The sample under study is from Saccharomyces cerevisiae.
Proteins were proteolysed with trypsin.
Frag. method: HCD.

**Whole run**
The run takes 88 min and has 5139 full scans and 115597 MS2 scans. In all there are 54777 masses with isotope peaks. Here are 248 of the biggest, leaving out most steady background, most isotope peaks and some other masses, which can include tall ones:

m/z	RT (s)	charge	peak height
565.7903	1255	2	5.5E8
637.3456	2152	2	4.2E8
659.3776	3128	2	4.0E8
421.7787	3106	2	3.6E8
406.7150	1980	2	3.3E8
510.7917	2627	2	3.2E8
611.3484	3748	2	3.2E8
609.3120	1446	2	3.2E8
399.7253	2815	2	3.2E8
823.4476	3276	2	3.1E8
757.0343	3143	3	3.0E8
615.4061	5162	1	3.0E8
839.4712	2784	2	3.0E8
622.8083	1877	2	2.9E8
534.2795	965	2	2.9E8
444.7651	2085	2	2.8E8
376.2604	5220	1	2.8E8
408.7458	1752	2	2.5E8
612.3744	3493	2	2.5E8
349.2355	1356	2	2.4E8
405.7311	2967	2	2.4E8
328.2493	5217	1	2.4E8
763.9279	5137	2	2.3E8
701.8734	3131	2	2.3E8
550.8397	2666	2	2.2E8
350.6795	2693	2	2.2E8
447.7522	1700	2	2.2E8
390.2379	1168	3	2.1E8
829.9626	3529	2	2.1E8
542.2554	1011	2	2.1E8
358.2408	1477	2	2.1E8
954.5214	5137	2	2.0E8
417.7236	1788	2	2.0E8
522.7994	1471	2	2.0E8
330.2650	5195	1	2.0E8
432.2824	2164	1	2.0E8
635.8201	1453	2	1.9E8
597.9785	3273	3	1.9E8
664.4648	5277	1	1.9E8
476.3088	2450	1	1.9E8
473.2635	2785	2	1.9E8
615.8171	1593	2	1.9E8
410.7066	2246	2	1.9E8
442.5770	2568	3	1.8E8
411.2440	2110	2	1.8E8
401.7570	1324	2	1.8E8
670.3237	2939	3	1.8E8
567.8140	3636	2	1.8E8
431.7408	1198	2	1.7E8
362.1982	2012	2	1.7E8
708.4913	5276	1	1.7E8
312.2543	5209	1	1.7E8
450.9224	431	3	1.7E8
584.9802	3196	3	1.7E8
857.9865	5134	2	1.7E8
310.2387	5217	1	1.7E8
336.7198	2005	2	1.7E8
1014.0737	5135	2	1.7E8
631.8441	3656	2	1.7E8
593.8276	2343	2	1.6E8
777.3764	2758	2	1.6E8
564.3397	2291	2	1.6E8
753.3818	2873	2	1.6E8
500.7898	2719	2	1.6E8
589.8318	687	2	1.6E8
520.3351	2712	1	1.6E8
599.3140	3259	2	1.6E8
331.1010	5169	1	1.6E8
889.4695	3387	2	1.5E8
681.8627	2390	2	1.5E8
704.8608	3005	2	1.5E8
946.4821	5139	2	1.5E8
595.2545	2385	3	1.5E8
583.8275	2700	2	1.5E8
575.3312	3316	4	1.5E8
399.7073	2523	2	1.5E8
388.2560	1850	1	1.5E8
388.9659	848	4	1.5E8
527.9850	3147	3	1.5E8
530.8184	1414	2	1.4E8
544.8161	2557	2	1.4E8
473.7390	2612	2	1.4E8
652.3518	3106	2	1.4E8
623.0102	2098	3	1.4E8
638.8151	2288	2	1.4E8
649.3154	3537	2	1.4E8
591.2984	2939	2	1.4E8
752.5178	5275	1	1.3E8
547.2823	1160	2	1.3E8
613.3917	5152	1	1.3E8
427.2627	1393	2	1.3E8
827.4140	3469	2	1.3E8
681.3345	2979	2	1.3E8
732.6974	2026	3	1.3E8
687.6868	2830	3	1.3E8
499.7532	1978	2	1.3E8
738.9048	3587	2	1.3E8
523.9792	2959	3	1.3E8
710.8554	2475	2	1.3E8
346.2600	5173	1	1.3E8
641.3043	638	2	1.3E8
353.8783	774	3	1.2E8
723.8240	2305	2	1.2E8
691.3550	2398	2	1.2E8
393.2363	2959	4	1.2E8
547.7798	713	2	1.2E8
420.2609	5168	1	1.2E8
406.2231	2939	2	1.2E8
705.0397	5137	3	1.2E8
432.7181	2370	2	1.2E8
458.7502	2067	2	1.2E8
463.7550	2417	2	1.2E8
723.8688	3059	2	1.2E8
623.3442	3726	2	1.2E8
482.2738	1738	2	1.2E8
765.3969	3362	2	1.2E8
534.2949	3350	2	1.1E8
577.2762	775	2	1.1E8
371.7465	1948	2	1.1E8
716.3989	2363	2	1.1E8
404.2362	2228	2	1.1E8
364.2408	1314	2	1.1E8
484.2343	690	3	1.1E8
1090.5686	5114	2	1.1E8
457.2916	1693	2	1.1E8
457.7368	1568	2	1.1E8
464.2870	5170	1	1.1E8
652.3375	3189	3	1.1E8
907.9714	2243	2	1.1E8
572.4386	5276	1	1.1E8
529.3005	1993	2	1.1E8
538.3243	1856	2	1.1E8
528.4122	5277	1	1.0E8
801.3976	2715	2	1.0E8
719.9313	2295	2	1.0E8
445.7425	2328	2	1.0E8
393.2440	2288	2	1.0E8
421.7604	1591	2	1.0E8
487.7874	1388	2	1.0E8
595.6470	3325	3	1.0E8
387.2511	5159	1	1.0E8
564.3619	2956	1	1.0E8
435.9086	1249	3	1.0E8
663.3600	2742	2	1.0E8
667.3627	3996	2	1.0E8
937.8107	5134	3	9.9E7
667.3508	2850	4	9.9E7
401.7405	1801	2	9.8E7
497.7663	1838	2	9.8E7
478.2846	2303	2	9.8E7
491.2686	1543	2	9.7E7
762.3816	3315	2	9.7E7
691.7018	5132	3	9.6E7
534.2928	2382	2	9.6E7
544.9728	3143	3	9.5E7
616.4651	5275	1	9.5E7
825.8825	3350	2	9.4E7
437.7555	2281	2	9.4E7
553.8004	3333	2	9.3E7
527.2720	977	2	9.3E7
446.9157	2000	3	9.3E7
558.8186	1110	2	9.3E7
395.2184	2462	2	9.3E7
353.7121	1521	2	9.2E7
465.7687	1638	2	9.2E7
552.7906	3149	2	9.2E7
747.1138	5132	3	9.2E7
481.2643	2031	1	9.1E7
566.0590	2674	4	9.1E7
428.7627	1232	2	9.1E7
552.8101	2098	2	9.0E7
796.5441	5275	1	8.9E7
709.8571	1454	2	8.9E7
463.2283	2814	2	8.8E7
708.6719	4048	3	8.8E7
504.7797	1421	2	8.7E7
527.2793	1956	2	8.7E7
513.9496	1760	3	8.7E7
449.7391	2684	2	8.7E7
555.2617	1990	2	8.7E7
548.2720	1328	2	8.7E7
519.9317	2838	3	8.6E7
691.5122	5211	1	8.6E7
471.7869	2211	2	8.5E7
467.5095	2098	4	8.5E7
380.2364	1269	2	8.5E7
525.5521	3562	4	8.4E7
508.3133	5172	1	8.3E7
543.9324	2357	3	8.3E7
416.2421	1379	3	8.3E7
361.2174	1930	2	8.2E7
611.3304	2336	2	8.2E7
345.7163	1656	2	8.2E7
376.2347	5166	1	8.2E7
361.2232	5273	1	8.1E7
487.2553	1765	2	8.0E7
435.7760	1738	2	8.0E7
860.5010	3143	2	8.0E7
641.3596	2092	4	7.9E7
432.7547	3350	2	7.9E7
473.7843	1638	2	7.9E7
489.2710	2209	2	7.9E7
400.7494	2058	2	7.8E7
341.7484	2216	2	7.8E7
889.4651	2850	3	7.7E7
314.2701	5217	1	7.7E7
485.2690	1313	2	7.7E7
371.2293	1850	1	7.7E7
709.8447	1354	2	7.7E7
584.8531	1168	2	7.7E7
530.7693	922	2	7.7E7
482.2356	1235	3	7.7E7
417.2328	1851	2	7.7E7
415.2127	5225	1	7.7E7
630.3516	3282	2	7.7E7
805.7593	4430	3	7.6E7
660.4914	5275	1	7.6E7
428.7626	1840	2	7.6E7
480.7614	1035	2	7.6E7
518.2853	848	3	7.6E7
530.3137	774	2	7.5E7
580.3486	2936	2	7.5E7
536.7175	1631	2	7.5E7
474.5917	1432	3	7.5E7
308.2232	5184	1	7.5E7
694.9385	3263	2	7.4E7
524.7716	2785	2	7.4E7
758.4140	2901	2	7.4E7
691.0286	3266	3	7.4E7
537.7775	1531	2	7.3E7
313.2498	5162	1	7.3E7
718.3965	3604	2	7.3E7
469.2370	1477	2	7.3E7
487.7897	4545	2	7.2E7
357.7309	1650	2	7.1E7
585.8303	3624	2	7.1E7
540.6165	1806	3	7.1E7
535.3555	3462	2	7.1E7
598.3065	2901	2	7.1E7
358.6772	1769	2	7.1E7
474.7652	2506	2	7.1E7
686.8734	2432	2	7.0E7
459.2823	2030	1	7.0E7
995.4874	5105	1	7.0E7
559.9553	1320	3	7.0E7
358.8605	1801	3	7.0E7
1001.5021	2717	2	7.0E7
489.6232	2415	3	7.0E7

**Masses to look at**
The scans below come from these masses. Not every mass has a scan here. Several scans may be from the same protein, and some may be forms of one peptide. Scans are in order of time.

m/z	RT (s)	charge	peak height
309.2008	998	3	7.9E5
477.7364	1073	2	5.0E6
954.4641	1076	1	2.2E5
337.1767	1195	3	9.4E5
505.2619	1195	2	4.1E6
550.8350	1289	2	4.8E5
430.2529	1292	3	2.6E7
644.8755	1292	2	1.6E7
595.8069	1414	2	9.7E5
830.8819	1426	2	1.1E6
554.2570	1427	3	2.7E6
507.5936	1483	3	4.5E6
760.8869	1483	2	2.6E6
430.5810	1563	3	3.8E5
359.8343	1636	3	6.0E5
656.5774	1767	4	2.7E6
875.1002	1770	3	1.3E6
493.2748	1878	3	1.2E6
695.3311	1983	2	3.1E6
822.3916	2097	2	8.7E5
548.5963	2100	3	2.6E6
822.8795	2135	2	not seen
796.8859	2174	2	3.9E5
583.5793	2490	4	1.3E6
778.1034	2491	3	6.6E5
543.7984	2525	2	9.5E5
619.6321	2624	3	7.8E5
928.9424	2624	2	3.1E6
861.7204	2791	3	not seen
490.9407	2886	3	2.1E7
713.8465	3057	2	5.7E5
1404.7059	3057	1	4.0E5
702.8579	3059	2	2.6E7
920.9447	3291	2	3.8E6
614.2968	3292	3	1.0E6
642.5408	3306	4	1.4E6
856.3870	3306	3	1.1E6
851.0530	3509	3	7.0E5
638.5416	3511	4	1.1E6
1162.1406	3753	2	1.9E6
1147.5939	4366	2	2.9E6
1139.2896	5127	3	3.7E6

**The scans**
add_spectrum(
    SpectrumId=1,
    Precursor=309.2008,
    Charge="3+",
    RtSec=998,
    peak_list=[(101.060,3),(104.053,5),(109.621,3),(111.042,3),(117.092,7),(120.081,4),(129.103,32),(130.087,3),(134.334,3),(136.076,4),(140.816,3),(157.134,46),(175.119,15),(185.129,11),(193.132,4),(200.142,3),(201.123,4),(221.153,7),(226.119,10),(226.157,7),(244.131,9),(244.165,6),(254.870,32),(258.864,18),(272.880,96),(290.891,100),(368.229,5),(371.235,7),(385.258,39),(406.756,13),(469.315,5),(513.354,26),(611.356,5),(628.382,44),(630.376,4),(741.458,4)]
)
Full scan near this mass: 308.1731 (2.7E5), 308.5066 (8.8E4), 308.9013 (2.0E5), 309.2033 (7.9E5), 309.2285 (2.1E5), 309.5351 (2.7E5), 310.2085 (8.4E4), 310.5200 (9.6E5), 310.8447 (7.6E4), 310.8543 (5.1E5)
Peak annotations:
- a2, 157.134
- y1, 175.119
- b2, 185.129
- y3²⁺, 193.132
- y3-NH3, 368.229
- y6²⁺, 371.235
- y3, 385.258
- y7²⁺, 406.756
- y4, 513.354
- y5-NH3, 611.356
- y5, 628.382
- y6, 741.458
First choice: IAIDKPIR, 0.99
Protein: Aldehyde dehydrogenase 5, mitochondrial (ALD5, P40047)

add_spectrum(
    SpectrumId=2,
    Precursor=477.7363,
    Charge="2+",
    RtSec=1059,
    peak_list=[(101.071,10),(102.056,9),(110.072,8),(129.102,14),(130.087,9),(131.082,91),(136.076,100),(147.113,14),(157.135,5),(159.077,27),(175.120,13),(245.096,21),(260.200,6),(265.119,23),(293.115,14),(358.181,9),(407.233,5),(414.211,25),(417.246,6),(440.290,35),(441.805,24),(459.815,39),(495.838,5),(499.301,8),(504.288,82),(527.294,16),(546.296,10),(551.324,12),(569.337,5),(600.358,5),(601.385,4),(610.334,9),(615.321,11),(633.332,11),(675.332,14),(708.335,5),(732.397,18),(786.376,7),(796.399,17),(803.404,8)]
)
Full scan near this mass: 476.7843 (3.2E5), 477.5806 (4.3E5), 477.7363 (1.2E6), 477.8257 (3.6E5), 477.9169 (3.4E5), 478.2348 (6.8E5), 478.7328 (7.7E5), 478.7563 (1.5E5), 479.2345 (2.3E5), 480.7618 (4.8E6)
Peak annotations:
- Imm-E, 102.056
- y1-H2O, 129.102
- y1-NH3, 130.087
- a2, 131.082
- Imm-Y, 136.076
- y1, 147.113
- b2, 159.077
- PM(ox) internal, 245.096
- y2, 260.200
- YE-CO internal, 265.119
- YE internal, 293.115
- PM(ox)I internal, 358.181
- y3, 407.233
- y4-CH4SO, 440.290
- y4, 504.288
- y5-H2O, 615.321
- y5, 633.332
- y6-CH4SO, 732.397
- y6, 796.399
First choice: SAYEPM(ox)IK, 0.99
Protein: Alpha-ketoglutarate dehydrogenase subunit 4, mitochondrial (YMR31, P19955)

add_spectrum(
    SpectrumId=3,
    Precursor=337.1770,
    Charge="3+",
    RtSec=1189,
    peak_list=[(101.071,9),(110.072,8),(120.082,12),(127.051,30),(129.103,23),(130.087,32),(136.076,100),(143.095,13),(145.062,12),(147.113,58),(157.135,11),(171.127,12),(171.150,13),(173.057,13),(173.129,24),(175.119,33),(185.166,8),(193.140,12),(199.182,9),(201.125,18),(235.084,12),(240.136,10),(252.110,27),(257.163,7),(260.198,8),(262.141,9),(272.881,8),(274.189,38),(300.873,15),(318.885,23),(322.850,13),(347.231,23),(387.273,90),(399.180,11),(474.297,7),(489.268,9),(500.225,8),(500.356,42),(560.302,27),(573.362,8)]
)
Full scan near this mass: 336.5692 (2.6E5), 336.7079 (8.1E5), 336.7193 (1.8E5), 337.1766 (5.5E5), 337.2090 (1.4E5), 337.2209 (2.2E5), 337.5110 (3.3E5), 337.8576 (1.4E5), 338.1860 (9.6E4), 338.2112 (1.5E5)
Peak annotations:
- Imm-H, 110.072
- Imm-F, 120.082
- y1-H2O, 129.103
- y1-NH3, 130.087
- Imm-Y, 136.076
- y1, 147.113
- b2-NH3, 235.084
- b2, 252.110
- y2, 260.198
- y3, 347.231
- b3, 399.180
- b4, 500.225
First choice: NHFTYSIK, 0.99
Protein: Aldehyde dehydrogenase 5, mitochondrial (ALD5, P40047)

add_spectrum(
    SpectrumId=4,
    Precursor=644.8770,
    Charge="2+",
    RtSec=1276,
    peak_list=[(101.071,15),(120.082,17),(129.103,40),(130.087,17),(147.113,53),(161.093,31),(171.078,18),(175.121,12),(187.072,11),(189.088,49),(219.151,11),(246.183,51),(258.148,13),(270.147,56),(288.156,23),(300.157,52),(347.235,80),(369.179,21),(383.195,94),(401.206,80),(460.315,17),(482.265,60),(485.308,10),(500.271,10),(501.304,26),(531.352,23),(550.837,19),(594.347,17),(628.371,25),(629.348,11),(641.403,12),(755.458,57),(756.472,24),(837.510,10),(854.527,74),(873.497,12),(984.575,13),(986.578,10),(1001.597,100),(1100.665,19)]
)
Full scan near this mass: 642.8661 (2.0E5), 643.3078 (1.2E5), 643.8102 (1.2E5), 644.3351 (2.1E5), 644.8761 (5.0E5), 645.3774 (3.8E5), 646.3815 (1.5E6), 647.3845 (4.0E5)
Peak annotations:
- Imm-Q, 101.071
- Imm-F, 120.082
- y1-H2O, 129.103
- y1-NH3, 130.087
- y1, 147.113
- a2, 161.093
- b2-H2O, 171.078
- b2, 189.088
- y2-NH3, 258.148
- b3-H2O, 270.147
- b3, 288.156
- y4, 485.308
- y8²⁺, 501.304
- y9²⁺, 550.837
- y10²⁺, 594.347
- y6, 755.458
- y7, 854.527
- y8-NH3, 984.575
- y8, 1001.597
- y9, 1100.665
First choice: TSVFVNRPLQK, 0.99
Protein: Alpha-ketoglutarate dehydrogenase subunit 4, mitochondrial (YMR31, P19955)

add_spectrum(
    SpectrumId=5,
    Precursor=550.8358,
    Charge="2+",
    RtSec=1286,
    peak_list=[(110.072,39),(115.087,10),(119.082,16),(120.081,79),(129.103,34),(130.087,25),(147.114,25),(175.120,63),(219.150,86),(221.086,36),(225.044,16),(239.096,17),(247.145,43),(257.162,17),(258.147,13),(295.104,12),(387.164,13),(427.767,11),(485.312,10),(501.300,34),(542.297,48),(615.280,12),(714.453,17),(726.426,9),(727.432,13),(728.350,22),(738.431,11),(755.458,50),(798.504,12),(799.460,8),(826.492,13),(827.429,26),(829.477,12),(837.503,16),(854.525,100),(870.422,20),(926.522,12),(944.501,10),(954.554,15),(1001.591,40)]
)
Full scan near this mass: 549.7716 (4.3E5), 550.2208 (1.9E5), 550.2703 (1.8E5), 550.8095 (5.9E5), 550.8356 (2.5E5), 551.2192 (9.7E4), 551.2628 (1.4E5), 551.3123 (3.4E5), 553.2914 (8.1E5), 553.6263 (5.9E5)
Compared with scan 4, this peptide measures about 188.08 Da lighter. Recurring here: that scan's y1, y4, y6, y7, y8 and y8²⁺.
Peak annotations:
- Imm-F, 120.081
- y1-H2O, 129.103
- y1-NH3, 130.087
- y1, 147.114
- a2, 219.150
- b2, 247.145
- y2-H2O, 257.162
- y2-NH3, 258.147
- y7²⁺, 427.767
- y4, 485.312
- y8²⁺, 501.300
- y6-NH3, 738.431
- y6, 755.458
- a7, 798.504
- b7, 826.492
- y7-NH3, 837.503
- y7, 854.525
- b8, 954.554
- y8, 1001.591
First choice: VFVNRPLQK, 0.99
Protein: Alpha-ketoglutarate dehydrogenase subunit 4, mitochondrial (YMR31, P19955)

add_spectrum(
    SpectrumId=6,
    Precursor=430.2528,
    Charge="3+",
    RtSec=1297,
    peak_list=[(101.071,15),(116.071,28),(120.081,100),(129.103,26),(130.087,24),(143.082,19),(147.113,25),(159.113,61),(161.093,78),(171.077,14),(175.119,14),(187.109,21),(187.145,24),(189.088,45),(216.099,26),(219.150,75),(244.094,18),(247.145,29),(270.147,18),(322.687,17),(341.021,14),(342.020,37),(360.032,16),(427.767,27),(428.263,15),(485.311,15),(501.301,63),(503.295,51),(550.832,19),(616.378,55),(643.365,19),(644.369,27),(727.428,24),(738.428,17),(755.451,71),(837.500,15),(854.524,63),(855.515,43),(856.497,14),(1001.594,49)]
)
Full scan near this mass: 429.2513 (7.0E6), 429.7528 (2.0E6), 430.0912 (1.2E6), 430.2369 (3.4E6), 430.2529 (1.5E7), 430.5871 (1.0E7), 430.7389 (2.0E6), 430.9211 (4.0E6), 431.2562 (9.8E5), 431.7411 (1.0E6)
The same neutral mass as scan 4, at another charge and at about the same time. Shared peaks include that scan's b2, y1, y4, y6, y7, y8, y8²⁺ and y9²⁺.
Peak annotations:
- Imm-Q, 101.071
- Imm-F, 120.081
- y1-H2O, 129.103
- y1-NH3, 130.087
- y1, 147.113
- SV-CO internal, 159.113
- a2, 161.093
- b2-H2O, 171.077
- SV internal, 187.109
- b2, 189.088
- VF-CO internal, 219.150
- VF internal, 247.145
- b3-H2O, 270.147
- y7²⁺, 427.767
- y4, 485.311
- y8²⁺, 501.301
- y9²⁺, 550.832
- y6-NH3, 738.428
- y6, 755.451
- y7-NH3, 837.500
- y7, 854.524
- y8, 1001.594
First choice: TSVFVNRPLQK, 0.99
Protein: Alpha-ketoglutarate dehydrogenase subunit 4, mitochondrial (YMR31, P19955)

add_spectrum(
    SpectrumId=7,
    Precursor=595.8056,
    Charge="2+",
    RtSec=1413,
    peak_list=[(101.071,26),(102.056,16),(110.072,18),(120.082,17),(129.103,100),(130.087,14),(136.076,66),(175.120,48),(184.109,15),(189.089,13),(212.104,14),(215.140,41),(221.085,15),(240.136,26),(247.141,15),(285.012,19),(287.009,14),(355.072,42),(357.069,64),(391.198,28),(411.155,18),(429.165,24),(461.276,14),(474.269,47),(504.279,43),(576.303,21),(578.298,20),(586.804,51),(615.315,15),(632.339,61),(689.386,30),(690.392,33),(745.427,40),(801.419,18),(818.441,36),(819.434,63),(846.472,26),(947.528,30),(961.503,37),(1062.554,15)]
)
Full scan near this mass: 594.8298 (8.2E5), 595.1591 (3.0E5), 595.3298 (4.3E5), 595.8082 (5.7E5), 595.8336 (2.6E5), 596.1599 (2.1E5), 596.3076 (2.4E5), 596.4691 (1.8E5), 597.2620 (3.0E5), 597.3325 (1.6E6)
Peak annotations:
- a1, 101.071
- Imm-E, 102.056
- y1, 175.120
- b2-H2O, 212.104
- y3, 391.198
- b4-NH3, 429.165
- y4, 504.279
- precursor-H2O²⁺, 586.804
- y5-NH3, 615.315
- y5, 632.339
- y6, 745.427
- y7, 846.472
- y8, 961.503
- y9, 1062.554
First choice: QTDTLQLSER, 0.99
Protein: Uncharacterized protein YMR130W (YMR130W, Q04223)

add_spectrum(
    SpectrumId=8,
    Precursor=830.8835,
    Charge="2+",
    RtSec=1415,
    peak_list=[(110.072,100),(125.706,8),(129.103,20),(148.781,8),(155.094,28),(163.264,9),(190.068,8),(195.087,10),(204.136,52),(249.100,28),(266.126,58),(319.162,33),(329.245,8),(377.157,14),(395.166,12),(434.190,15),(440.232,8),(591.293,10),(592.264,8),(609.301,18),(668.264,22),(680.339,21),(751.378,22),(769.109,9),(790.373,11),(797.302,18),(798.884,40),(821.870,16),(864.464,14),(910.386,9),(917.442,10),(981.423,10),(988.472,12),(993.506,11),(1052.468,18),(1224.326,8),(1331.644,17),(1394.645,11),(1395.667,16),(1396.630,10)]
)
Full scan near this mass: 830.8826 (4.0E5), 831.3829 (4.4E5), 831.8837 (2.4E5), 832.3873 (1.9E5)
Peak annotations:
- Imm-H, 110.072
- y1-H2O, 129.103
- y2, 204.136
- b2-NH3, 249.100
- b2, 266.126
- y3, 319.162
- b3-H2O, 377.157
- b3, 395.166
- y4, 434.190
- b5-H2O, 591.293
- b5, 609.301
- y6, 668.264
- b6, 680.339
- b7, 751.378
- y7, 797.302
- precursor-CH4SO²⁺, 798.884
- precursor-H2O²⁺, 821.870
- b8, 864.464
- y8, 910.386
- y9, 981.423
- b9, 993.506
- y10, 1052.468
- y13-CH4SO, 1331.644
First choice: HQETLAAIESM(ox)DN(deam)GK, 0.99
Protein: Aldehyde dehydrogenase 5, mitochondrial (ALD5, P40047)

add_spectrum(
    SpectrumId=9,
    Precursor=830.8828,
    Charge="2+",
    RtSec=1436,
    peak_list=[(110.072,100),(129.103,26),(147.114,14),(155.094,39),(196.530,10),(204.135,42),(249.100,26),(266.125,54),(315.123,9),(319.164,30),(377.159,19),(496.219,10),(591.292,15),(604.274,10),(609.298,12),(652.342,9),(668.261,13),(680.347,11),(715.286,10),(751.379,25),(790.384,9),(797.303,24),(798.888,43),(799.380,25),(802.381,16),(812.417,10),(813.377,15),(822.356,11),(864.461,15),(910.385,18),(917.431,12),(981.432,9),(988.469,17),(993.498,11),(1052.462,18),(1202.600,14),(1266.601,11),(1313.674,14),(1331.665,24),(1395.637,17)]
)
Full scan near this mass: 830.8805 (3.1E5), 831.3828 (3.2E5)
Same precursor as scan 8 and at about the same time. Shared peaks include that scan's b9, y2, y3, y6, y7, y8, y9 and y10.
Peak annotations:
- Imm-H, 110.072
- y1-H2O, 129.103
- y1, 147.114
- y2, 204.135
- b2-NH3, 249.100
- b2, 266.125
- y3, 319.164
- b3-H2O, 377.159
- b4, 496.219
- b5-H2O, 591.292
- b5, 609.298
- a6, 652.342
- y6, 668.261
- b6, 680.347
- b7, 751.379
- y7, 797.303
- precursor-CH4SO²⁺, 798.888
- precursor-NH3²⁺, 822.356
- b8, 864.461
- y8, 910.385
- y9-CH4SO, 917.431
- y9, 981.432
- y10-CH4SO, 988.469
- b9, 993.498
- y10, 1052.462
- y12-CH4SO, 1202.600
- y12, 1266.601
- y13, 1395.637
First choice: HQETLAAIESM(ox)DN(deam)GK, 0.99
Protein: Aldehyde dehydrogenase 5, mitochondrial (ALD5, P40047)

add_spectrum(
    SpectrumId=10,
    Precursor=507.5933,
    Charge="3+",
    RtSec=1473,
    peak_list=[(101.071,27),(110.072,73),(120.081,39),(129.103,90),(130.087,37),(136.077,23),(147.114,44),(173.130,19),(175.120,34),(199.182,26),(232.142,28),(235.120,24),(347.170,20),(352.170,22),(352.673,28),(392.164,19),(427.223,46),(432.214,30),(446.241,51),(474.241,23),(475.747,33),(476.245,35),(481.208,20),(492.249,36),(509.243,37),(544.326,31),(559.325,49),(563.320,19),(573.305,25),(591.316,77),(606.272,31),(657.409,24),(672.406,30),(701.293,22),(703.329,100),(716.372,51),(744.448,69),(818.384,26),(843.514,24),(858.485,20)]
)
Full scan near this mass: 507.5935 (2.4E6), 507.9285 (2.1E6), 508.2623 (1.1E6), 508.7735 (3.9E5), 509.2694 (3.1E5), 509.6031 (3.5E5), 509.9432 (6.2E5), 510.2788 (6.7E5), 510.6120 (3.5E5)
Peak annotations:
- Imm-F, 120.081
- y1-H2O, 129.103
- y1-NH3, 130.087
- y1, 147.114
- y6²⁺, 352.170
- b4-H2O, 474.241
- b4, 492.249
- a5, 563.320
- b5-H2O, 573.305
- b5, 591.316
- y5, 606.272
- y6, 703.329
First choice: KTFDVINPSNEEK, 0.90
Protein: Aldehyde dehydrogenase 5, mitochondrial (ALD5, P40047)

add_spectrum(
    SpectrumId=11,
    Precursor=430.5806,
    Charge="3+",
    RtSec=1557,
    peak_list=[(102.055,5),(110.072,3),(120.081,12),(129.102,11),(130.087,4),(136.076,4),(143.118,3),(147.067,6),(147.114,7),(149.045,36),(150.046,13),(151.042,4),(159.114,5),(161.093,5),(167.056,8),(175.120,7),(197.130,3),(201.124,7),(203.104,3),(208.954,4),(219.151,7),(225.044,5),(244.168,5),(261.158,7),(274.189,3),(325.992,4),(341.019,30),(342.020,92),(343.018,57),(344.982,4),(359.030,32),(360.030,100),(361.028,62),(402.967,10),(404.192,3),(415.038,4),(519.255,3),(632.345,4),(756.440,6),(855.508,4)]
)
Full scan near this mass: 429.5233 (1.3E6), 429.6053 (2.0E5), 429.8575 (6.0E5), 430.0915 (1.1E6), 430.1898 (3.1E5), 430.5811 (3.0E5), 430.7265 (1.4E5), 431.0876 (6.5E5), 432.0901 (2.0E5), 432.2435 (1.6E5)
Peak annotations:
- Imm-F, 120.081
- y1-H2O, 129.102
- y1-NH3, 130.087
- y1, 147.114
- a2, 161.093
- y6, 756.440
- y7, 855.508
First choice: TSVFVN(deam)RPLQK, 0.45; or TSVFVNRPLQ(deam)K, 0.05
Protein: Alpha-ketoglutarate dehydrogenase subunit 4, mitochondrial (YMR31, P19955), if the peptide is right

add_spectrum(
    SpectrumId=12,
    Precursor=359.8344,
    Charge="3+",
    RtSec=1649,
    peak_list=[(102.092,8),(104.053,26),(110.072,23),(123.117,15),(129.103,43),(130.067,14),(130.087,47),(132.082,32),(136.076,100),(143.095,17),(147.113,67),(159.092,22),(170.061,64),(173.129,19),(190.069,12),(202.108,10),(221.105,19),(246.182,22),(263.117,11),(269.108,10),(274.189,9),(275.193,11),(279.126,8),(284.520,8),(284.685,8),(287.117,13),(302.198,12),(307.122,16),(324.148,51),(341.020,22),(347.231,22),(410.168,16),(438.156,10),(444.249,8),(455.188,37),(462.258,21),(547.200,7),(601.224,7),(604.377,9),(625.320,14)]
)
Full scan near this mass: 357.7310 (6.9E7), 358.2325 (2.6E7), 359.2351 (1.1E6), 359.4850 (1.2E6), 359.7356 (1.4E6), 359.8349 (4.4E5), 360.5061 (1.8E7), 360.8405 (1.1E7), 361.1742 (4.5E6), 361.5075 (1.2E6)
Peak annotations: no ion series assigned
First choice: none found

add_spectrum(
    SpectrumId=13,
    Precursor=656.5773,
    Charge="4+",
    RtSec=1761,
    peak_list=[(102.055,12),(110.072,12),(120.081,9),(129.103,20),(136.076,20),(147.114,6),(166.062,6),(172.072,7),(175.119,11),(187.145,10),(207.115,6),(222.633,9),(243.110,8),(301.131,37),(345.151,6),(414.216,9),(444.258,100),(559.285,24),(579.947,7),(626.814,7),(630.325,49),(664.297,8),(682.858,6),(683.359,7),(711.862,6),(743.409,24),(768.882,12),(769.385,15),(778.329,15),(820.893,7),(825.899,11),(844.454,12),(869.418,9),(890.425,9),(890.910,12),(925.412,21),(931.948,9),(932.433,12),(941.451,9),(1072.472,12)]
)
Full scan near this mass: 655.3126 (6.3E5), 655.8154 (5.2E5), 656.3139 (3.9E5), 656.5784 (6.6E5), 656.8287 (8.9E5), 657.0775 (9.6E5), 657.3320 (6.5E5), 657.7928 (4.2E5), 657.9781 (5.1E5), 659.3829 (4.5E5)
Peak annotations:
- Imm-E, 102.055
- Imm-H, 110.072
- Imm-Y, 136.076
- y1, 175.119
- y4²⁺, 222.633
- b2, 301.131
- b3, 414.216
- y4, 444.258
- y5, 559.285
- y6, 630.325
- b11²⁺, 682.858
- b11²⁺ iso1, 683.359
- y7, 743.409
- b13²⁺, 768.882
- b13²⁺ iso1, 769.385
- b14²⁺, 825.899
- y8, 844.454
- b15²⁺, 890.425
- b16-H2O²⁺, 931.948
- b16-NH3²⁺, 932.433
First choice: YHLNIHKDTELGDNETIADPTAR, 0.99
Protein: Mitochondrial zinc maintenance protein 1, mitochondrial (MZM1, Q03429)

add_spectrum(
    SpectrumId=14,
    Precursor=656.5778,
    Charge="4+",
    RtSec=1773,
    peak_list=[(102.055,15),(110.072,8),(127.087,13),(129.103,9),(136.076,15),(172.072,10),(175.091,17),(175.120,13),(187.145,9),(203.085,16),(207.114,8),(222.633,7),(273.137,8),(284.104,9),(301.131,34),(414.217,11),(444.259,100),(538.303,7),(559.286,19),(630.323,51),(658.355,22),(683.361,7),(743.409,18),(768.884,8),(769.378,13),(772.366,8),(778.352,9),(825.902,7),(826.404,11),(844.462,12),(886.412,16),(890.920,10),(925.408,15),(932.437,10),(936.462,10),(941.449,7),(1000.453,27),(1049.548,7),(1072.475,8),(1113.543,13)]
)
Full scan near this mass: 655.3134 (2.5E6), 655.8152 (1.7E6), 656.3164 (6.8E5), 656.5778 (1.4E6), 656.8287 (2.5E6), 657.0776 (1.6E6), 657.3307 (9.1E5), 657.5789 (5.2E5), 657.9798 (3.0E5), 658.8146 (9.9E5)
The same precursor as scan 13 and at about the same time. Recurring here: scan 13's b14²⁺, y1, y4, y4²⁺, y5, y6, y7 and y8.
Peak annotations:
- Imm-E, 102.055
- Imm-H, 110.072
- Imm-Y, 136.076
- y1, 175.120
- y4²⁺, 222.633
- a2, 273.137
- b2, 301.131
- b3, 414.217
- y4, 444.259
- y5, 559.286
- y6, 630.323
- y7, 743.409
- b13²⁺, 768.884
- b14²⁺, 825.902
- b14²⁺ iso1, 826.404
- y8, 844.462
- b16-NH3²⁺, 932.437
First choice: YHLNIHKDTELGDNETIADPTAR, 0.90
Protein: Mitochondrial zinc maintenance protein 1, mitochondrial (MZM1, Q03429)

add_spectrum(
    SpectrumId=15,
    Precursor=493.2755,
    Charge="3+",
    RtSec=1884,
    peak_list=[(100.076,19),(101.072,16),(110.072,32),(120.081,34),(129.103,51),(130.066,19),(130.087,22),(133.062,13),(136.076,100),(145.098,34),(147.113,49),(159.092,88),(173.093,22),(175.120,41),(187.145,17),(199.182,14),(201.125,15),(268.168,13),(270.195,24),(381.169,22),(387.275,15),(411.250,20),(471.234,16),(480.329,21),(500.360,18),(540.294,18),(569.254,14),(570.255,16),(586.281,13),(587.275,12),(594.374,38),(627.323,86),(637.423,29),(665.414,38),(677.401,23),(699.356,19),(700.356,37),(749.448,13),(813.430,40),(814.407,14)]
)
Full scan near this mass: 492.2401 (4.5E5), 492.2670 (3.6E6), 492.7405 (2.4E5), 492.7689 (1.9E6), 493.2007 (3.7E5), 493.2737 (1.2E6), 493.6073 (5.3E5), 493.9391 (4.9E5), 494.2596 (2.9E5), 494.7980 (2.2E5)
Peak annotations:
- Imm-H, 110.072
- Imm-W, 159.092
- y1, 175.120
- b2, 270.195
- y3, 411.250
- b4, 480.329
- y4, 540.294
- b5, 594.374
- y5, 627.323
- b6, 665.414
First choice: RIPINAWSEVHR, 0.99
Protein: Uncharacterized protein YMR130W (YMR130W, Q04223)

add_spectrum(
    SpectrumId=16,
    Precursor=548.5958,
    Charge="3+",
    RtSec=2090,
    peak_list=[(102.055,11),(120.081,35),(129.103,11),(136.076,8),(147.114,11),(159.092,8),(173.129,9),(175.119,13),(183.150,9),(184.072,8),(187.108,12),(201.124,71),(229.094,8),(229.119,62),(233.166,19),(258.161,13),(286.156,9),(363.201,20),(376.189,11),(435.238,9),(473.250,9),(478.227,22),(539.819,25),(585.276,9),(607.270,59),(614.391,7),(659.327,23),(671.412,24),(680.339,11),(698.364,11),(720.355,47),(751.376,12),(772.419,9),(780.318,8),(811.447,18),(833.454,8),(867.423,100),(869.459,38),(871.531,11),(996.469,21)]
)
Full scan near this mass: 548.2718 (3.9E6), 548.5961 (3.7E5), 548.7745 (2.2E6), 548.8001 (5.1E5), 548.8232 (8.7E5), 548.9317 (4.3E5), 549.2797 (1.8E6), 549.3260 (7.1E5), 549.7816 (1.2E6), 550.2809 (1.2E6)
Against scan 9, the neutral mass is about 16.99 Da lighter. Shared peaks include scan 9's b6, b7 and y1. Shifted by that mass: scan 9's y7 to 780.318.
Peak annotations:
- Imm-E, 102.055
- y1-H2O, 129.103
- y1, 147.114
- y2-NH3, 187.108
- b7²⁺, 376.189
- b6, 680.339
- b7, 751.376
- y7, 780.318
First choice: HQETLAAIESMDNGK, 0.90
Protein: Aldehyde dehydrogenase 5, mitochondrial (ALD5, P40047)

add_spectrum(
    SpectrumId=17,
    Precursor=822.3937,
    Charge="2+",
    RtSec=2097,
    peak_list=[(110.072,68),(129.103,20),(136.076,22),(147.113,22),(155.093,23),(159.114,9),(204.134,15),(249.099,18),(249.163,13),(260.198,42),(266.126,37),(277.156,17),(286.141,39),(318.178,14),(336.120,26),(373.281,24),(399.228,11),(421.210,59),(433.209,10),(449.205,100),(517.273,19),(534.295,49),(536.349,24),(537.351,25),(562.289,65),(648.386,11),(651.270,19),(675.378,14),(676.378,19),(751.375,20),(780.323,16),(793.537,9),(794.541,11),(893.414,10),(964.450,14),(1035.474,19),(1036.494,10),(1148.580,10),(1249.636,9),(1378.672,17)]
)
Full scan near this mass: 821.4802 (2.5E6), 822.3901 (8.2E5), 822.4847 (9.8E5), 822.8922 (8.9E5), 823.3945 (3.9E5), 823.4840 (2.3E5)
The same neutral mass as scan 16, at another charge and at about the same time. The peaks in common include scan 16's b7, y1 and y7.
Peak annotations:
- Imm-H, 110.072
- y1-H2O, 129.103
- y1, 147.113
- y2, 204.134
- b2-NH3, 249.099
- b2, 266.126
- y3, 318.178
- y4, 433.209
- y6, 651.270
- b7, 751.375
- y7, 780.323
- y8, 893.414
- y9, 964.450
- y10, 1035.474
- y11, 1148.580
- y13, 1378.672
First choice: HQETLAAIESMDNGK, 0.99
Protein: Aldehyde dehydrogenase 5, mitochondrial (ALD5, P40047)

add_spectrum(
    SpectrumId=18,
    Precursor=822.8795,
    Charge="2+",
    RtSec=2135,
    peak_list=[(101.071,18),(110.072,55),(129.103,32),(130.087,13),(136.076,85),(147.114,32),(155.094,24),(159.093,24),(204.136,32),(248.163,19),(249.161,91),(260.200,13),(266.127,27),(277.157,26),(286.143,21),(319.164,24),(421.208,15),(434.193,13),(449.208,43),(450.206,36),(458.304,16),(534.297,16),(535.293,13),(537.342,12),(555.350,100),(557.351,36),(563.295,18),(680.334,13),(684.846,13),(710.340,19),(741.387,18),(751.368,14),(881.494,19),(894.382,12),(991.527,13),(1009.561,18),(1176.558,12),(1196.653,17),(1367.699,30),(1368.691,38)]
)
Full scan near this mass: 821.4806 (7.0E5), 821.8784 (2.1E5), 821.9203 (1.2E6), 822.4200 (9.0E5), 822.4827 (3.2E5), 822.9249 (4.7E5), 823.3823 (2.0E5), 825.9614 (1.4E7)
Against scan 17, the neutral mass is about 0.97 Da heavier. Recurring here: scan 17's b2, b7, y1 and y2. Moved by the same mass: scan 17's y8 to 894.382.
Peak annotations:
- Imm-Q, 101.071
- Imm-H, 110.072
- y1-H2O, 129.103
- y1-NH3, 130.087
- y1, 147.114
- y2, 204.136
- b2, 266.127
- y3, 319.164
- y4, 434.193
- b6, 680.334
- b7, 751.368
- y8, 894.382
First choice: HQETLAAIESMDN(deam)GK, 0.90
Protein: Aldehyde dehydrogenase 5, mitochondrial (ALD5, P40047)

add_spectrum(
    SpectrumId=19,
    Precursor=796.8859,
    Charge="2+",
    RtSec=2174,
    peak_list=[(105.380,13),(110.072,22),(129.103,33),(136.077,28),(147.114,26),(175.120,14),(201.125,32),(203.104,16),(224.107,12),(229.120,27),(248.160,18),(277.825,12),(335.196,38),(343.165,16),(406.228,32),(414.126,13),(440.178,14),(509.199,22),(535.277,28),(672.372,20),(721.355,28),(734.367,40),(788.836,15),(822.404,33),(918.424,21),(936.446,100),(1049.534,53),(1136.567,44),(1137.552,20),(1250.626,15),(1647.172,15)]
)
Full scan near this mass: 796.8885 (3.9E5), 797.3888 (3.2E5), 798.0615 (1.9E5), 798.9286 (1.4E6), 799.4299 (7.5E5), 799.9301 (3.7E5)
Peak annotations:
- y1-H2O, 129.103
- y1, 147.114
- a2, 201.125
- b2, 229.120
- y2, 248.160
- y3, 335.196
- b3, 343.165
- y4, 406.228
- b4-NH3, 440.178
- y5, 535.277
- y6, 721.355
- y7, 822.404
- y8, 936.446
- y9, 1049.534
- y10, 1136.567
- y11, 1250.626
First choice: IDNNSINTWEASTK, 0.99
Protein: a variant or close relative of Uncharacterized protein YMR130W (YMR130W, Q04223)

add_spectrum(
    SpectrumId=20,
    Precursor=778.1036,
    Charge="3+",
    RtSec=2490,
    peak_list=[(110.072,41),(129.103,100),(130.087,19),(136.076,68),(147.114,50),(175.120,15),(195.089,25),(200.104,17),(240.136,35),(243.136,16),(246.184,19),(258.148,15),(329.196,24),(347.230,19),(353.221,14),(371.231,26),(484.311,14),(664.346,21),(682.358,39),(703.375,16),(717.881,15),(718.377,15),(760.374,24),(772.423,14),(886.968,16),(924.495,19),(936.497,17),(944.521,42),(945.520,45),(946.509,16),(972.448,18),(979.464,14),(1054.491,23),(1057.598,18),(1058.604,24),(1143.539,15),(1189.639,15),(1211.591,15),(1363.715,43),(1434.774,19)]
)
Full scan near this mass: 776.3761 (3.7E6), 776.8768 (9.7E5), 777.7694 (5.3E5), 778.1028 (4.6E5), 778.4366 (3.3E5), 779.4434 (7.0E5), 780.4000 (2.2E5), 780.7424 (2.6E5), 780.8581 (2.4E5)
Peak annotations:
- Imm-H, 110.072
- y1-H2O, 129.103
- y1-NH3, 130.087
- y1, 147.114
- GH internal, 195.089
- b2-H2O, 240.136
- EI internal, 243.136
- y2, 246.184
- b2, 258.148
- y6-NH3²⁺, 329.196
- y3, 347.230
- b3-H2O, 353.221
- b3, 371.231
- b4, 484.311
- y12²⁺, 682.358
- y13²⁺, 717.881
- y13²⁺ iso1, 718.377
- b14²⁺, 772.423
- b16²⁺, 886.968
- y17²⁺, 924.495
- b17²⁺, 936.497
- y12, 1363.715
- y13, 1434.774
First choice: KEIITVNVAPGHHFNDVITVK picked at isotope +1, 0.98
Protein: DnaJ protein homolog XDJ1 (XDJ1, P39102)

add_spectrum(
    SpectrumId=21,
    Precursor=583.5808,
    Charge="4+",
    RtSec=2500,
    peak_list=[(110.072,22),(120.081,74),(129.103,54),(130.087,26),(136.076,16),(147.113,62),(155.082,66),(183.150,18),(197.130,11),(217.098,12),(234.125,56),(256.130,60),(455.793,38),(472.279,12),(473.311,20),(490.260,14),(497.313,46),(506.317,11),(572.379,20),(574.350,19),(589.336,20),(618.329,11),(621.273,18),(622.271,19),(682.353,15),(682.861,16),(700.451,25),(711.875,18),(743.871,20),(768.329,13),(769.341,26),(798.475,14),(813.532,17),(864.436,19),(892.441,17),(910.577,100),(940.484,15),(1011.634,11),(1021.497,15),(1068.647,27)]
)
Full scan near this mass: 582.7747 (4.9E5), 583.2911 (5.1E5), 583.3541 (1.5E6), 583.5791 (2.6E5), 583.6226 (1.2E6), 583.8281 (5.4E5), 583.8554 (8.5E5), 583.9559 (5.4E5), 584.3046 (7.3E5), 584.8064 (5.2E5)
Peak annotations:
- Imm-H, 110.072
- Imm-F, 120.081
- y1-H2O, 129.103
- y1-NH3, 130.087
- y1, 147.113
- y12²⁺, 682.353
- b7, 798.475
First choice: KEIITVNVAPGHHFNDVITVK, 0.60
Protein: DnaJ protein homolog XDJ1 (XDJ1, P39102), if the peptide is right

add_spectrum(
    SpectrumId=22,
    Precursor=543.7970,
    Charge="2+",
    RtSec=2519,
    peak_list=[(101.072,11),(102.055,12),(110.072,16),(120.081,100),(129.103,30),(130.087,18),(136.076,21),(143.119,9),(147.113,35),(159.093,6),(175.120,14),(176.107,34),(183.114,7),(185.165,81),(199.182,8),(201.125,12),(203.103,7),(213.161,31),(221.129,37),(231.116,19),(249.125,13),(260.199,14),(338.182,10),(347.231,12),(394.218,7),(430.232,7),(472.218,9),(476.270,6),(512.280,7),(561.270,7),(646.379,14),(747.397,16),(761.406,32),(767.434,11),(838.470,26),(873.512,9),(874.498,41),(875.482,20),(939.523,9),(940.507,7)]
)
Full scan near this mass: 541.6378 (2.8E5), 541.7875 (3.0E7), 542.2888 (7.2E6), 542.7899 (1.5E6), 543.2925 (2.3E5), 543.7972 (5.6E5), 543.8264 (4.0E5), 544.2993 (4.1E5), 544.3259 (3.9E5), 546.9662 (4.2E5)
Peak annotations:
- Imm-F, 120.081
- y1-H2O, 129.103
- y1-NH3, 130.087
- y1, 147.113
- a2, 221.129
- b2-H2O, 231.116
- b2, 249.125
- y2, 260.199
- y7, 767.434
- y8, 838.470
- y9, 939.523
First choice: FTASTFTAIK, 0.98
Protein: Glucose-signaling factor 2 (GSF2, Q04697)

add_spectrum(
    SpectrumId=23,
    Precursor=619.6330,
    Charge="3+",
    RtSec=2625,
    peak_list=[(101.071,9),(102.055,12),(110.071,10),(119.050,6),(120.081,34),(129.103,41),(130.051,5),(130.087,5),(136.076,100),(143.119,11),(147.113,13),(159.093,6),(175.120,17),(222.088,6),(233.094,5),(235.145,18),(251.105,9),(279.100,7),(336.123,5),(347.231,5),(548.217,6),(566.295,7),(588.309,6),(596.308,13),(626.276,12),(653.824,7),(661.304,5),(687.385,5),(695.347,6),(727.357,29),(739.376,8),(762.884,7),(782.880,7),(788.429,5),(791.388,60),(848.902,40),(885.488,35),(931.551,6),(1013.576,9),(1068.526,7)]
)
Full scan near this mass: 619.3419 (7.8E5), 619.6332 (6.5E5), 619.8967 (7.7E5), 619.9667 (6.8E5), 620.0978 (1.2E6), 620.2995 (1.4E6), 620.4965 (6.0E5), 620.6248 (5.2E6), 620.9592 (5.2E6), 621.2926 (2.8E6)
Peak annotations:
- Imm-Q, 101.071
- Imm-E, 102.055
- y1-H2O, 129.103
- y1-NH3, 130.087
- Imm-Y, 136.076
- y1, 147.113
- b5, 548.217
- y5, 626.276
- b6, 661.304
- y6, 739.376
- y9, 1068.526
First choice: NM(ox)GTQIQSEIISDYNK, 0.90
Protein: Large ribosomal subunit protein mL53 (MRPL44, P19956)

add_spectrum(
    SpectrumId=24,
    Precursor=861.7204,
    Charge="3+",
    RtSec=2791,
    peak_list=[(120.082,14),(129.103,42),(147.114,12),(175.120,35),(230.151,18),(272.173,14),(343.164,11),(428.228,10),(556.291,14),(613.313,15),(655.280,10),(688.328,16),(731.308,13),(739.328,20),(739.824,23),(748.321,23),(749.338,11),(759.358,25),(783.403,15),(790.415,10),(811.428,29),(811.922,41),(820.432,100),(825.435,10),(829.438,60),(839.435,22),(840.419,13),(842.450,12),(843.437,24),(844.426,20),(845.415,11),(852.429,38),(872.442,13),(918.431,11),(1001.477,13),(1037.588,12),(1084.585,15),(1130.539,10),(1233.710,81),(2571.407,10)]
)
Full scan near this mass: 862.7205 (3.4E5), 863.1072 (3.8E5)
Peak annotations:
- Imm-F, 120.082
- y1, 175.120
- a2, 230.151
- b6, 748.321
- y6, 759.358
- y7, 872.442
- y8, 1001.477
First choice: KEM(ox)EVDPSNM(ox)NFQELANHFDR, 0.90
Protein: Large ribosomal subunit protein mL53 (MRPL44, P19956)

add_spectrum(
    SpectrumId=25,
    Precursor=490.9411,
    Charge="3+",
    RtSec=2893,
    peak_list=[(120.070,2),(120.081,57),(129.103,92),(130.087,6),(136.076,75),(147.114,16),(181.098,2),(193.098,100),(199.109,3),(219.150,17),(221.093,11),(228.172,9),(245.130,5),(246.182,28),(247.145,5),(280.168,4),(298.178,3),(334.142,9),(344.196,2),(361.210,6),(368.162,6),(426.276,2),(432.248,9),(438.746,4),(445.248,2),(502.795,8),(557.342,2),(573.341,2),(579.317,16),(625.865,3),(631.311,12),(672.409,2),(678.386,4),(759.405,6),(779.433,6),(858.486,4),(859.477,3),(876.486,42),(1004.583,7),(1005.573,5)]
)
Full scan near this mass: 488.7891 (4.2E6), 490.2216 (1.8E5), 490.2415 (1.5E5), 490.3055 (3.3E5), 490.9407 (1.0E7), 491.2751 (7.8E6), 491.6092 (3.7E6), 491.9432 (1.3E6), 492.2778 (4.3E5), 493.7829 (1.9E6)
Peak annotations:
- Imm-F, 120.081
- y1-H2O, 129.103
- y1-NH3, 130.087
- Imm-Y, 136.076
- y1, 147.114
- PT-H2O internal, 181.098
- a2, 193.098
- PT internal, 199.109
- FV-CO internal, 219.150
- b2, 221.093
- y2-H2O, 228.172
- y2, 246.182
- FV internal, 247.145
- PTV-H2O internal, 280.168
- PTV internal, 298.178
- FAD internal, 334.142
- y3, 361.210
- b3, 368.162
- VKPT internal, 426.276
- y4, 432.248
- y8²⁺, 438.746
- PTVF internal, 445.248
- y9²⁺, 502.795
- y5, 579.317
- y11²⁺, 625.865
- PTVFAD internal, 631.311
- y6, 678.386
- y7, 779.433
- y8, 876.486
- y9, 1004.583
First choice: GYFVKPTVFADVK, 0.99
Protein: Aldehyde dehydrogenase 5, mitochondrial (ALD5, P40047)

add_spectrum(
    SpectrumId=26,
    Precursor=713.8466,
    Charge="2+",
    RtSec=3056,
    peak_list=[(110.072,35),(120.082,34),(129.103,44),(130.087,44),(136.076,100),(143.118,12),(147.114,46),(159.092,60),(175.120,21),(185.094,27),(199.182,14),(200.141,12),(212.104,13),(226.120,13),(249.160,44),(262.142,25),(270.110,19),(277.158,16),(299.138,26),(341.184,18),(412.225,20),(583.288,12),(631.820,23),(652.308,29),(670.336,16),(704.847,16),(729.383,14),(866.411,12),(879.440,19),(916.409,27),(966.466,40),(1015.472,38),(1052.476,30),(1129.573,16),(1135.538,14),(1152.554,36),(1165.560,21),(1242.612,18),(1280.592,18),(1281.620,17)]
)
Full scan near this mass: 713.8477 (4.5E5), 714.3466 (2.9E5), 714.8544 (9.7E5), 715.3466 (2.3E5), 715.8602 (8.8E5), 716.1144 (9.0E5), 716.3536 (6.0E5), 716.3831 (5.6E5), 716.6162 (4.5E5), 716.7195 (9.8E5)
Peak annotations:
- Imm-F, 120.082
- y1-H2O, 129.103
- y1-NH3, 130.087
- y1, 147.114
- b2, 185.094
- PN internal, 212.104
- y2, 262.142
- b3, 299.138
- b4, 412.225
- y12²⁺, 670.336
- precursor-H2O²⁺, 704.847
- b8, 866.411
- y8, 916.409
- y9, 1015.472
- b10, 1052.476
- b11, 1165.560
- y11, 1242.612
- b12, 1280.592
First choice: SPNIVFADADLDK plus a sodium ion in place of a proton (+21.982 Da), site not determined, 0.90
Protein: Aldehyde dehydrogenase 5, mitochondrial (ALD5, P40047)

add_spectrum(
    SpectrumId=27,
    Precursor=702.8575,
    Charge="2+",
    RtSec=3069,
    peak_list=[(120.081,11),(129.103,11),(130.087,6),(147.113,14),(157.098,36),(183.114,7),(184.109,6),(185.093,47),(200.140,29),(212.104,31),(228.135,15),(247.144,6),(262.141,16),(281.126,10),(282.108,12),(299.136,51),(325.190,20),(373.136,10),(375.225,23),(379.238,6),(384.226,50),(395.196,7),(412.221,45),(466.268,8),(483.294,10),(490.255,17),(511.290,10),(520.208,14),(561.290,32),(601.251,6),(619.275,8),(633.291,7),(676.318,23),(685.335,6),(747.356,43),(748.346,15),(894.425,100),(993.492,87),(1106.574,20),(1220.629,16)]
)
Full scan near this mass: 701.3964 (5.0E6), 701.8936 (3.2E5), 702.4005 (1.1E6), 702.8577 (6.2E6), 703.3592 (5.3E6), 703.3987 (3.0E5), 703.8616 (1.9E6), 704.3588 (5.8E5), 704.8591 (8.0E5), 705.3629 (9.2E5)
Against scan 26, the neutral mass is about 21.98 Da lighter. The peaks in common include that scan's b2, b3, b4, y1 and y2. Moved by the same mass: scan 26's y8 to 894.425, y9 to 993.492, y11 to 1220.629.
Peak annotations:
- Imm-F, 120.081
- y1-H2O, 129.103
- y1-NH3, 130.087
- y1, 147.113
- a2, 157.098
- PN-CO internal, 184.109
- b2, 185.093
- NI-CO internal, 200.140
- PN internal, 212.104
- NI internal, 228.135
- VF internal, 247.144
- y2, 262.141
- b3-H2O, 281.126
- b3-NH3, 282.108
- b3, 299.136
- PNI internal, 325.190
- ADAD internal, 373.136
- y3, 375.225
- a4, 384.226
- b4-NH3, 395.196
- b4, 412.221
- a5, 483.294
- y4, 490.255
- b5, 511.290
- y5, 561.290
- y6, 676.318
- y7, 747.356
- y8, 894.425
- y9, 993.492
- y10, 1106.574
- y11, 1220.629
First choice: SPNIVFADADLDK, 0.99
Protein: Aldehyde dehydrogenase 5, mitochondrial (ALD5, P40047)

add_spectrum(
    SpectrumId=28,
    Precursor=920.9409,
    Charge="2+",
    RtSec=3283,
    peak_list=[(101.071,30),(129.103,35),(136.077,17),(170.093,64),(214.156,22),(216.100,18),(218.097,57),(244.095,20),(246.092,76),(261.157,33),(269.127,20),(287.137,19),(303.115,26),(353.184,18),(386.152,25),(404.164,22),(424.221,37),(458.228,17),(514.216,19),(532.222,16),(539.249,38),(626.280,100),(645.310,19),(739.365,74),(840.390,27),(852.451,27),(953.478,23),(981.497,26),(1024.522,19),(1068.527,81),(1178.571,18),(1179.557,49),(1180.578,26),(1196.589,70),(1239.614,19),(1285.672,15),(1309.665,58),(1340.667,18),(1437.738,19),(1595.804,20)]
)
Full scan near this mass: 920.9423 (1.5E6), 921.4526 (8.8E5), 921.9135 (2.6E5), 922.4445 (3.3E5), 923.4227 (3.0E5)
Compared with scan 23, the neutral mass is about 16.01 Da lighter. The peaks in common include scan 23's y5, y6 and y9.
Peak annotations:
- Imm-Q, 101.071
- y1-H2O, 129.103
- Imm-Y, 136.077
- QS internal, 216.100
- a2, 218.097
- b2, 246.092
- y2, 261.157
- GTQ-H2O internal, 269.127
- GTQ internal, 287.137
- b3, 303.115
- b4-H2O, 386.152
- b4, 404.164
- y3, 424.221
- IQSE internal, 458.228
- b5-H2O, 514.216
- b5, 532.222
- y4, 539.249
- y5, 626.280
- b6, 645.310
- y6, 739.365
- y7, 852.451
- y8, 981.497
- y9, 1068.527
- y10-H2O, 1178.571
- y10-NH3, 1179.557
- y10, 1196.589
- y11, 1309.665
- y12, 1437.738
- y14, 1595.804
First choice: NMGTQIQSEIISDYNK, 0.90
Protein: Large ribosomal subunit protein mL53 (MRPL44, P19956)

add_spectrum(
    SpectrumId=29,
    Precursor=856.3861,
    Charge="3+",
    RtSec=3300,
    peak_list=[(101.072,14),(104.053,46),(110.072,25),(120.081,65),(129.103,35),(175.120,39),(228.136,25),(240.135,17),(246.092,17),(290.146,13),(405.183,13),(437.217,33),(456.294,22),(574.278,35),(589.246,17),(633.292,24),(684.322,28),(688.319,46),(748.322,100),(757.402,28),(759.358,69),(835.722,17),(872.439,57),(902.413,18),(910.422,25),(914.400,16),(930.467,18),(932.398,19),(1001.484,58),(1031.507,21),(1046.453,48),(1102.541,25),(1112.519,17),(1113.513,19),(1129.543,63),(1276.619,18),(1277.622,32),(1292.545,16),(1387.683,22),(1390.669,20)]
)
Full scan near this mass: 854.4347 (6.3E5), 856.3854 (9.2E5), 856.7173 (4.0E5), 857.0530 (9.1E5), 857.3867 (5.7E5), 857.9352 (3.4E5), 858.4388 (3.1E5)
Compared with scan 24, the neutral mass is about 16.00 Da lighter. The peaks in common include scan 24's b6, y1, y6, y7 and y8.
Peak annotations:
- Imm-Q, 101.072
- Imm-M, 104.053
- Imm-H, 110.072
- Imm-F, 120.081
- y1, 175.120
- b2-H2O, 240.135
- NM internal, 246.092
- y2, 290.146
- b3, 405.183
- y3, 437.217
- y4, 574.278
- b10²⁺, 589.246
- b5, 633.292
- b6-CH4SO, 684.322
- y5, 688.319
- b6, 748.322
- y6, 759.358
- y7, 872.439
- y15²⁺, 910.422
- b8-H2O, 914.400
- b8, 932.398
- y8, 1001.484
- b9, 1046.453
- y9-NH3, 1112.519
- y9-NH3 iso1, 1113.513
- y9, 1129.543
- y10, 1276.619
- y11, 1390.669
First choice: KEM(ox)EVDPSNMNFQELANHFDR, 0.99
Protein: Large ribosomal subunit protein mL53 (MRPL44, P19956)

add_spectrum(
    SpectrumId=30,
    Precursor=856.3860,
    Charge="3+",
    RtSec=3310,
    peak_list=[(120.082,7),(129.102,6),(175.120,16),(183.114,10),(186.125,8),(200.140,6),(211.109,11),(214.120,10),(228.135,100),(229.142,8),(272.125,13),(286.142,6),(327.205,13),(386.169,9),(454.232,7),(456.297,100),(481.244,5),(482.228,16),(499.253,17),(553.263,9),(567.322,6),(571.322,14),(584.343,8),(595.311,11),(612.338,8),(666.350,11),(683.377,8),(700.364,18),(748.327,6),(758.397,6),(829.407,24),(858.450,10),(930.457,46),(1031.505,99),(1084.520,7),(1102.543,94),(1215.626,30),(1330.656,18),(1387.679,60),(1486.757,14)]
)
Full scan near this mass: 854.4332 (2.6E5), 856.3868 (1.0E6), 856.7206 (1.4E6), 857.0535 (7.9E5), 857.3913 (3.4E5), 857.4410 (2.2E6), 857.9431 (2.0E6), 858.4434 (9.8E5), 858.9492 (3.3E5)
Peak annotations:
- Imm-F, 120.082
- y1, 175.120
- b6, 748.327
First choice: KEM(ox)EVDPSNMNFQELANHFDR, 0.50; or KEMEVDPSNM(ox)NFQELANHFDR, 0.10
Protein: Large ribosomal subunit protein mL53 (MRPL44, P19956), if the peptide is right

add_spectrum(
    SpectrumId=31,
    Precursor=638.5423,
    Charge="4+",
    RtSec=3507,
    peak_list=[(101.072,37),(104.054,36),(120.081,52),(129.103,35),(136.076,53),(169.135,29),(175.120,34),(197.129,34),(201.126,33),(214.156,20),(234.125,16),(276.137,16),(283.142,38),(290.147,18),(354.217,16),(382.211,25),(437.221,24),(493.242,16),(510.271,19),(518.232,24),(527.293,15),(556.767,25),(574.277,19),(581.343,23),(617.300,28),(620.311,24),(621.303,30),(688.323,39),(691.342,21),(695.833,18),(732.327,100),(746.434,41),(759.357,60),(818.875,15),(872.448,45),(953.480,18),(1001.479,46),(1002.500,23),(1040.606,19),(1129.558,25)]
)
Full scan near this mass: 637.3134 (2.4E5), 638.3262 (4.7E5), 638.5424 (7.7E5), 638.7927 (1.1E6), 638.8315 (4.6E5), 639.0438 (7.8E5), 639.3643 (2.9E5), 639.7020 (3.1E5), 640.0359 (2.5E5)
Against scan 29, this peptide measures about 16.00 Da lighter. The peaks in common include that scan's y2, y3, y4, y5, y6, y7, y8 and y9. Moved by the same mass: that scan's b5 to 617.300, b6 to 732.327.
Peak annotations:
- Imm-Q, 101.072
- Imm-M, 104.054
- Imm-F, 120.081
- y1, 175.120
- FQ internal, 276.137
- y2, 290.147
- y3, 437.221
- b4, 518.232
- y9-NH3²⁺, 556.767
- y4, 574.277
- b5, 617.300
- y5, 688.323
- y11²⁺, 695.833
- b6, 732.327
- y6, 759.357
- y7, 872.448
- y8, 1001.479
- y9, 1129.558
First choice: KEMEVDPSNMNFQELANHFDR, 0.99
Protein: Large ribosomal subunit protein mL53 (MRPL44, P19956)

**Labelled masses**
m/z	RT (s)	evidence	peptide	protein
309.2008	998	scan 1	IAIDKPIR	ALD5
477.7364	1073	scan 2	SAYEPM(ox)IK	YMR31
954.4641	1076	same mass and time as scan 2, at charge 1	SAYEPM(ox)IK	YMR31
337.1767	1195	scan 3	NHFTYSIK	ALD5
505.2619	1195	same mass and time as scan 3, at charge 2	NHFTYSIK	ALD5
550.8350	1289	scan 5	VFVNRPLQK	YMR31
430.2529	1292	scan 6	TSVFVNRPLQK	YMR31
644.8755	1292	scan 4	TSVFVNRPLQK	YMR31
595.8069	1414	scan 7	QTDTLQLSER	YMR130W
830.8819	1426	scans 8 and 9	HQETLAAIESM(ox)DN(deam)GK	ALD5
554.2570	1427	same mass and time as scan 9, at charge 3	HQETLAAIESM(ox)DN(deam)GK	ALD5
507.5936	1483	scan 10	KTFDVINPSNEEK	ALD5
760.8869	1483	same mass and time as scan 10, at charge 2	KTFDVINPSNEEK	ALD5
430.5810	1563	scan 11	TSVFVN(deam)RPLQK (only a guess)	YMR31, if the peptide is right
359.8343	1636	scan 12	unknown	-
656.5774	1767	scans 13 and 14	YHLNIHKDTELGDNETIADPTAR	MZM1
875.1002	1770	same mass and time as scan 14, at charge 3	YHLNIHKDTELGDNETIADPTAR	MZM1
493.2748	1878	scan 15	RIPINAWSEVHR	YMR130W
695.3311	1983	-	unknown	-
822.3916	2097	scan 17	HQETLAAIESMDNGK	ALD5
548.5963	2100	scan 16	HQETLAAIESMDNGK	ALD5
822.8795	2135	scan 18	HQETLAAIESMDN(deam)GK	ALD5
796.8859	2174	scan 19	IDNNSINTWEASTK	a variant or close relative of YMR130W
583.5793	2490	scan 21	KEIITVNVAPGHHFNDVITVK (uncertain)	XDJ1, if the peptide is right
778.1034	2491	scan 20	KEIITVNVAPGHHFNDVITVK picked at isotope +1	XDJ1
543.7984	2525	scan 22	FTASTFTAIK	GSF2
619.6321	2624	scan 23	NM(ox)GTQIQSEIISDYNK	MRPL44
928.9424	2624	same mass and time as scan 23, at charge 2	NM(ox)GTQIQSEIISDYNK	MRPL44
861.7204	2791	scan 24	KEM(ox)EVDPSNM(ox)NFQELANHFDR	MRPL44
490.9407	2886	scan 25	GYFVKPTVFADVK	ALD5
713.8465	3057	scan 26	SPNIVFADADLDK, carrying a sodium ion in place of a proton (+21.982 Da) at an undetermined site	ALD5
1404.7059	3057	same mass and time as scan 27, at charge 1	SPNIVFADADLDK	ALD5
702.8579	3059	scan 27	SPNIVFADADLDK	ALD5
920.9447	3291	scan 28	NMGTQIQSEIISDYNK	MRPL44
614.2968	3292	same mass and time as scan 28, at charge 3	NMGTQIQSEIISDYNK	MRPL44
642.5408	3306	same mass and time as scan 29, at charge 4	KEM(ox)EVDPSNMNFQELANHFDR	MRPL44
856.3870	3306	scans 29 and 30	KEM(ox)EVDPSNMNFQELANHFDR	MRPL44
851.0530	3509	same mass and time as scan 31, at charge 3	KEMEVDPSNMNFQELANHFDR	MRPL44
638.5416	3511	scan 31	KEMEVDPSNMNFQELANHFDR	MRPL44
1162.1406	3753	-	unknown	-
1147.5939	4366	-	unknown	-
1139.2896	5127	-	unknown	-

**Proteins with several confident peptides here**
- Scans 1, 3, 8, 9, 10, 16, 17, 18, 25, 26 and 27: 6 peptides of Aldehyde dehydrogenase 5, mitochondrial (ALD5, P40047). These scans cover residues 59-71, 120-134, 170-177, 293-305, 398-410 and 513-520 of its 520 residues.
- Scans 2, 4, 5 and 6: 3 peptides of Alpha-ketoglutarate dehydrogenase subunit 4, mitochondrial (YMR31, P19955). These scans cover residues 11-18 and 81-91 of its 123 residues. Scan 11 may belong here too.
- Scans 7, 15 and 19: 3 peptides of Uncharacterized protein YMR130W (YMR130W, Q04223) or of its close relatives.
- Scans 23, 24, 28, 29 and 31: 2 peptides of Large ribosomal subunit protein mL53 (MRPL44, P19956). These scans cover residues 36-51 and 64-84 of its 98 residues. Scan 30 may belong here too.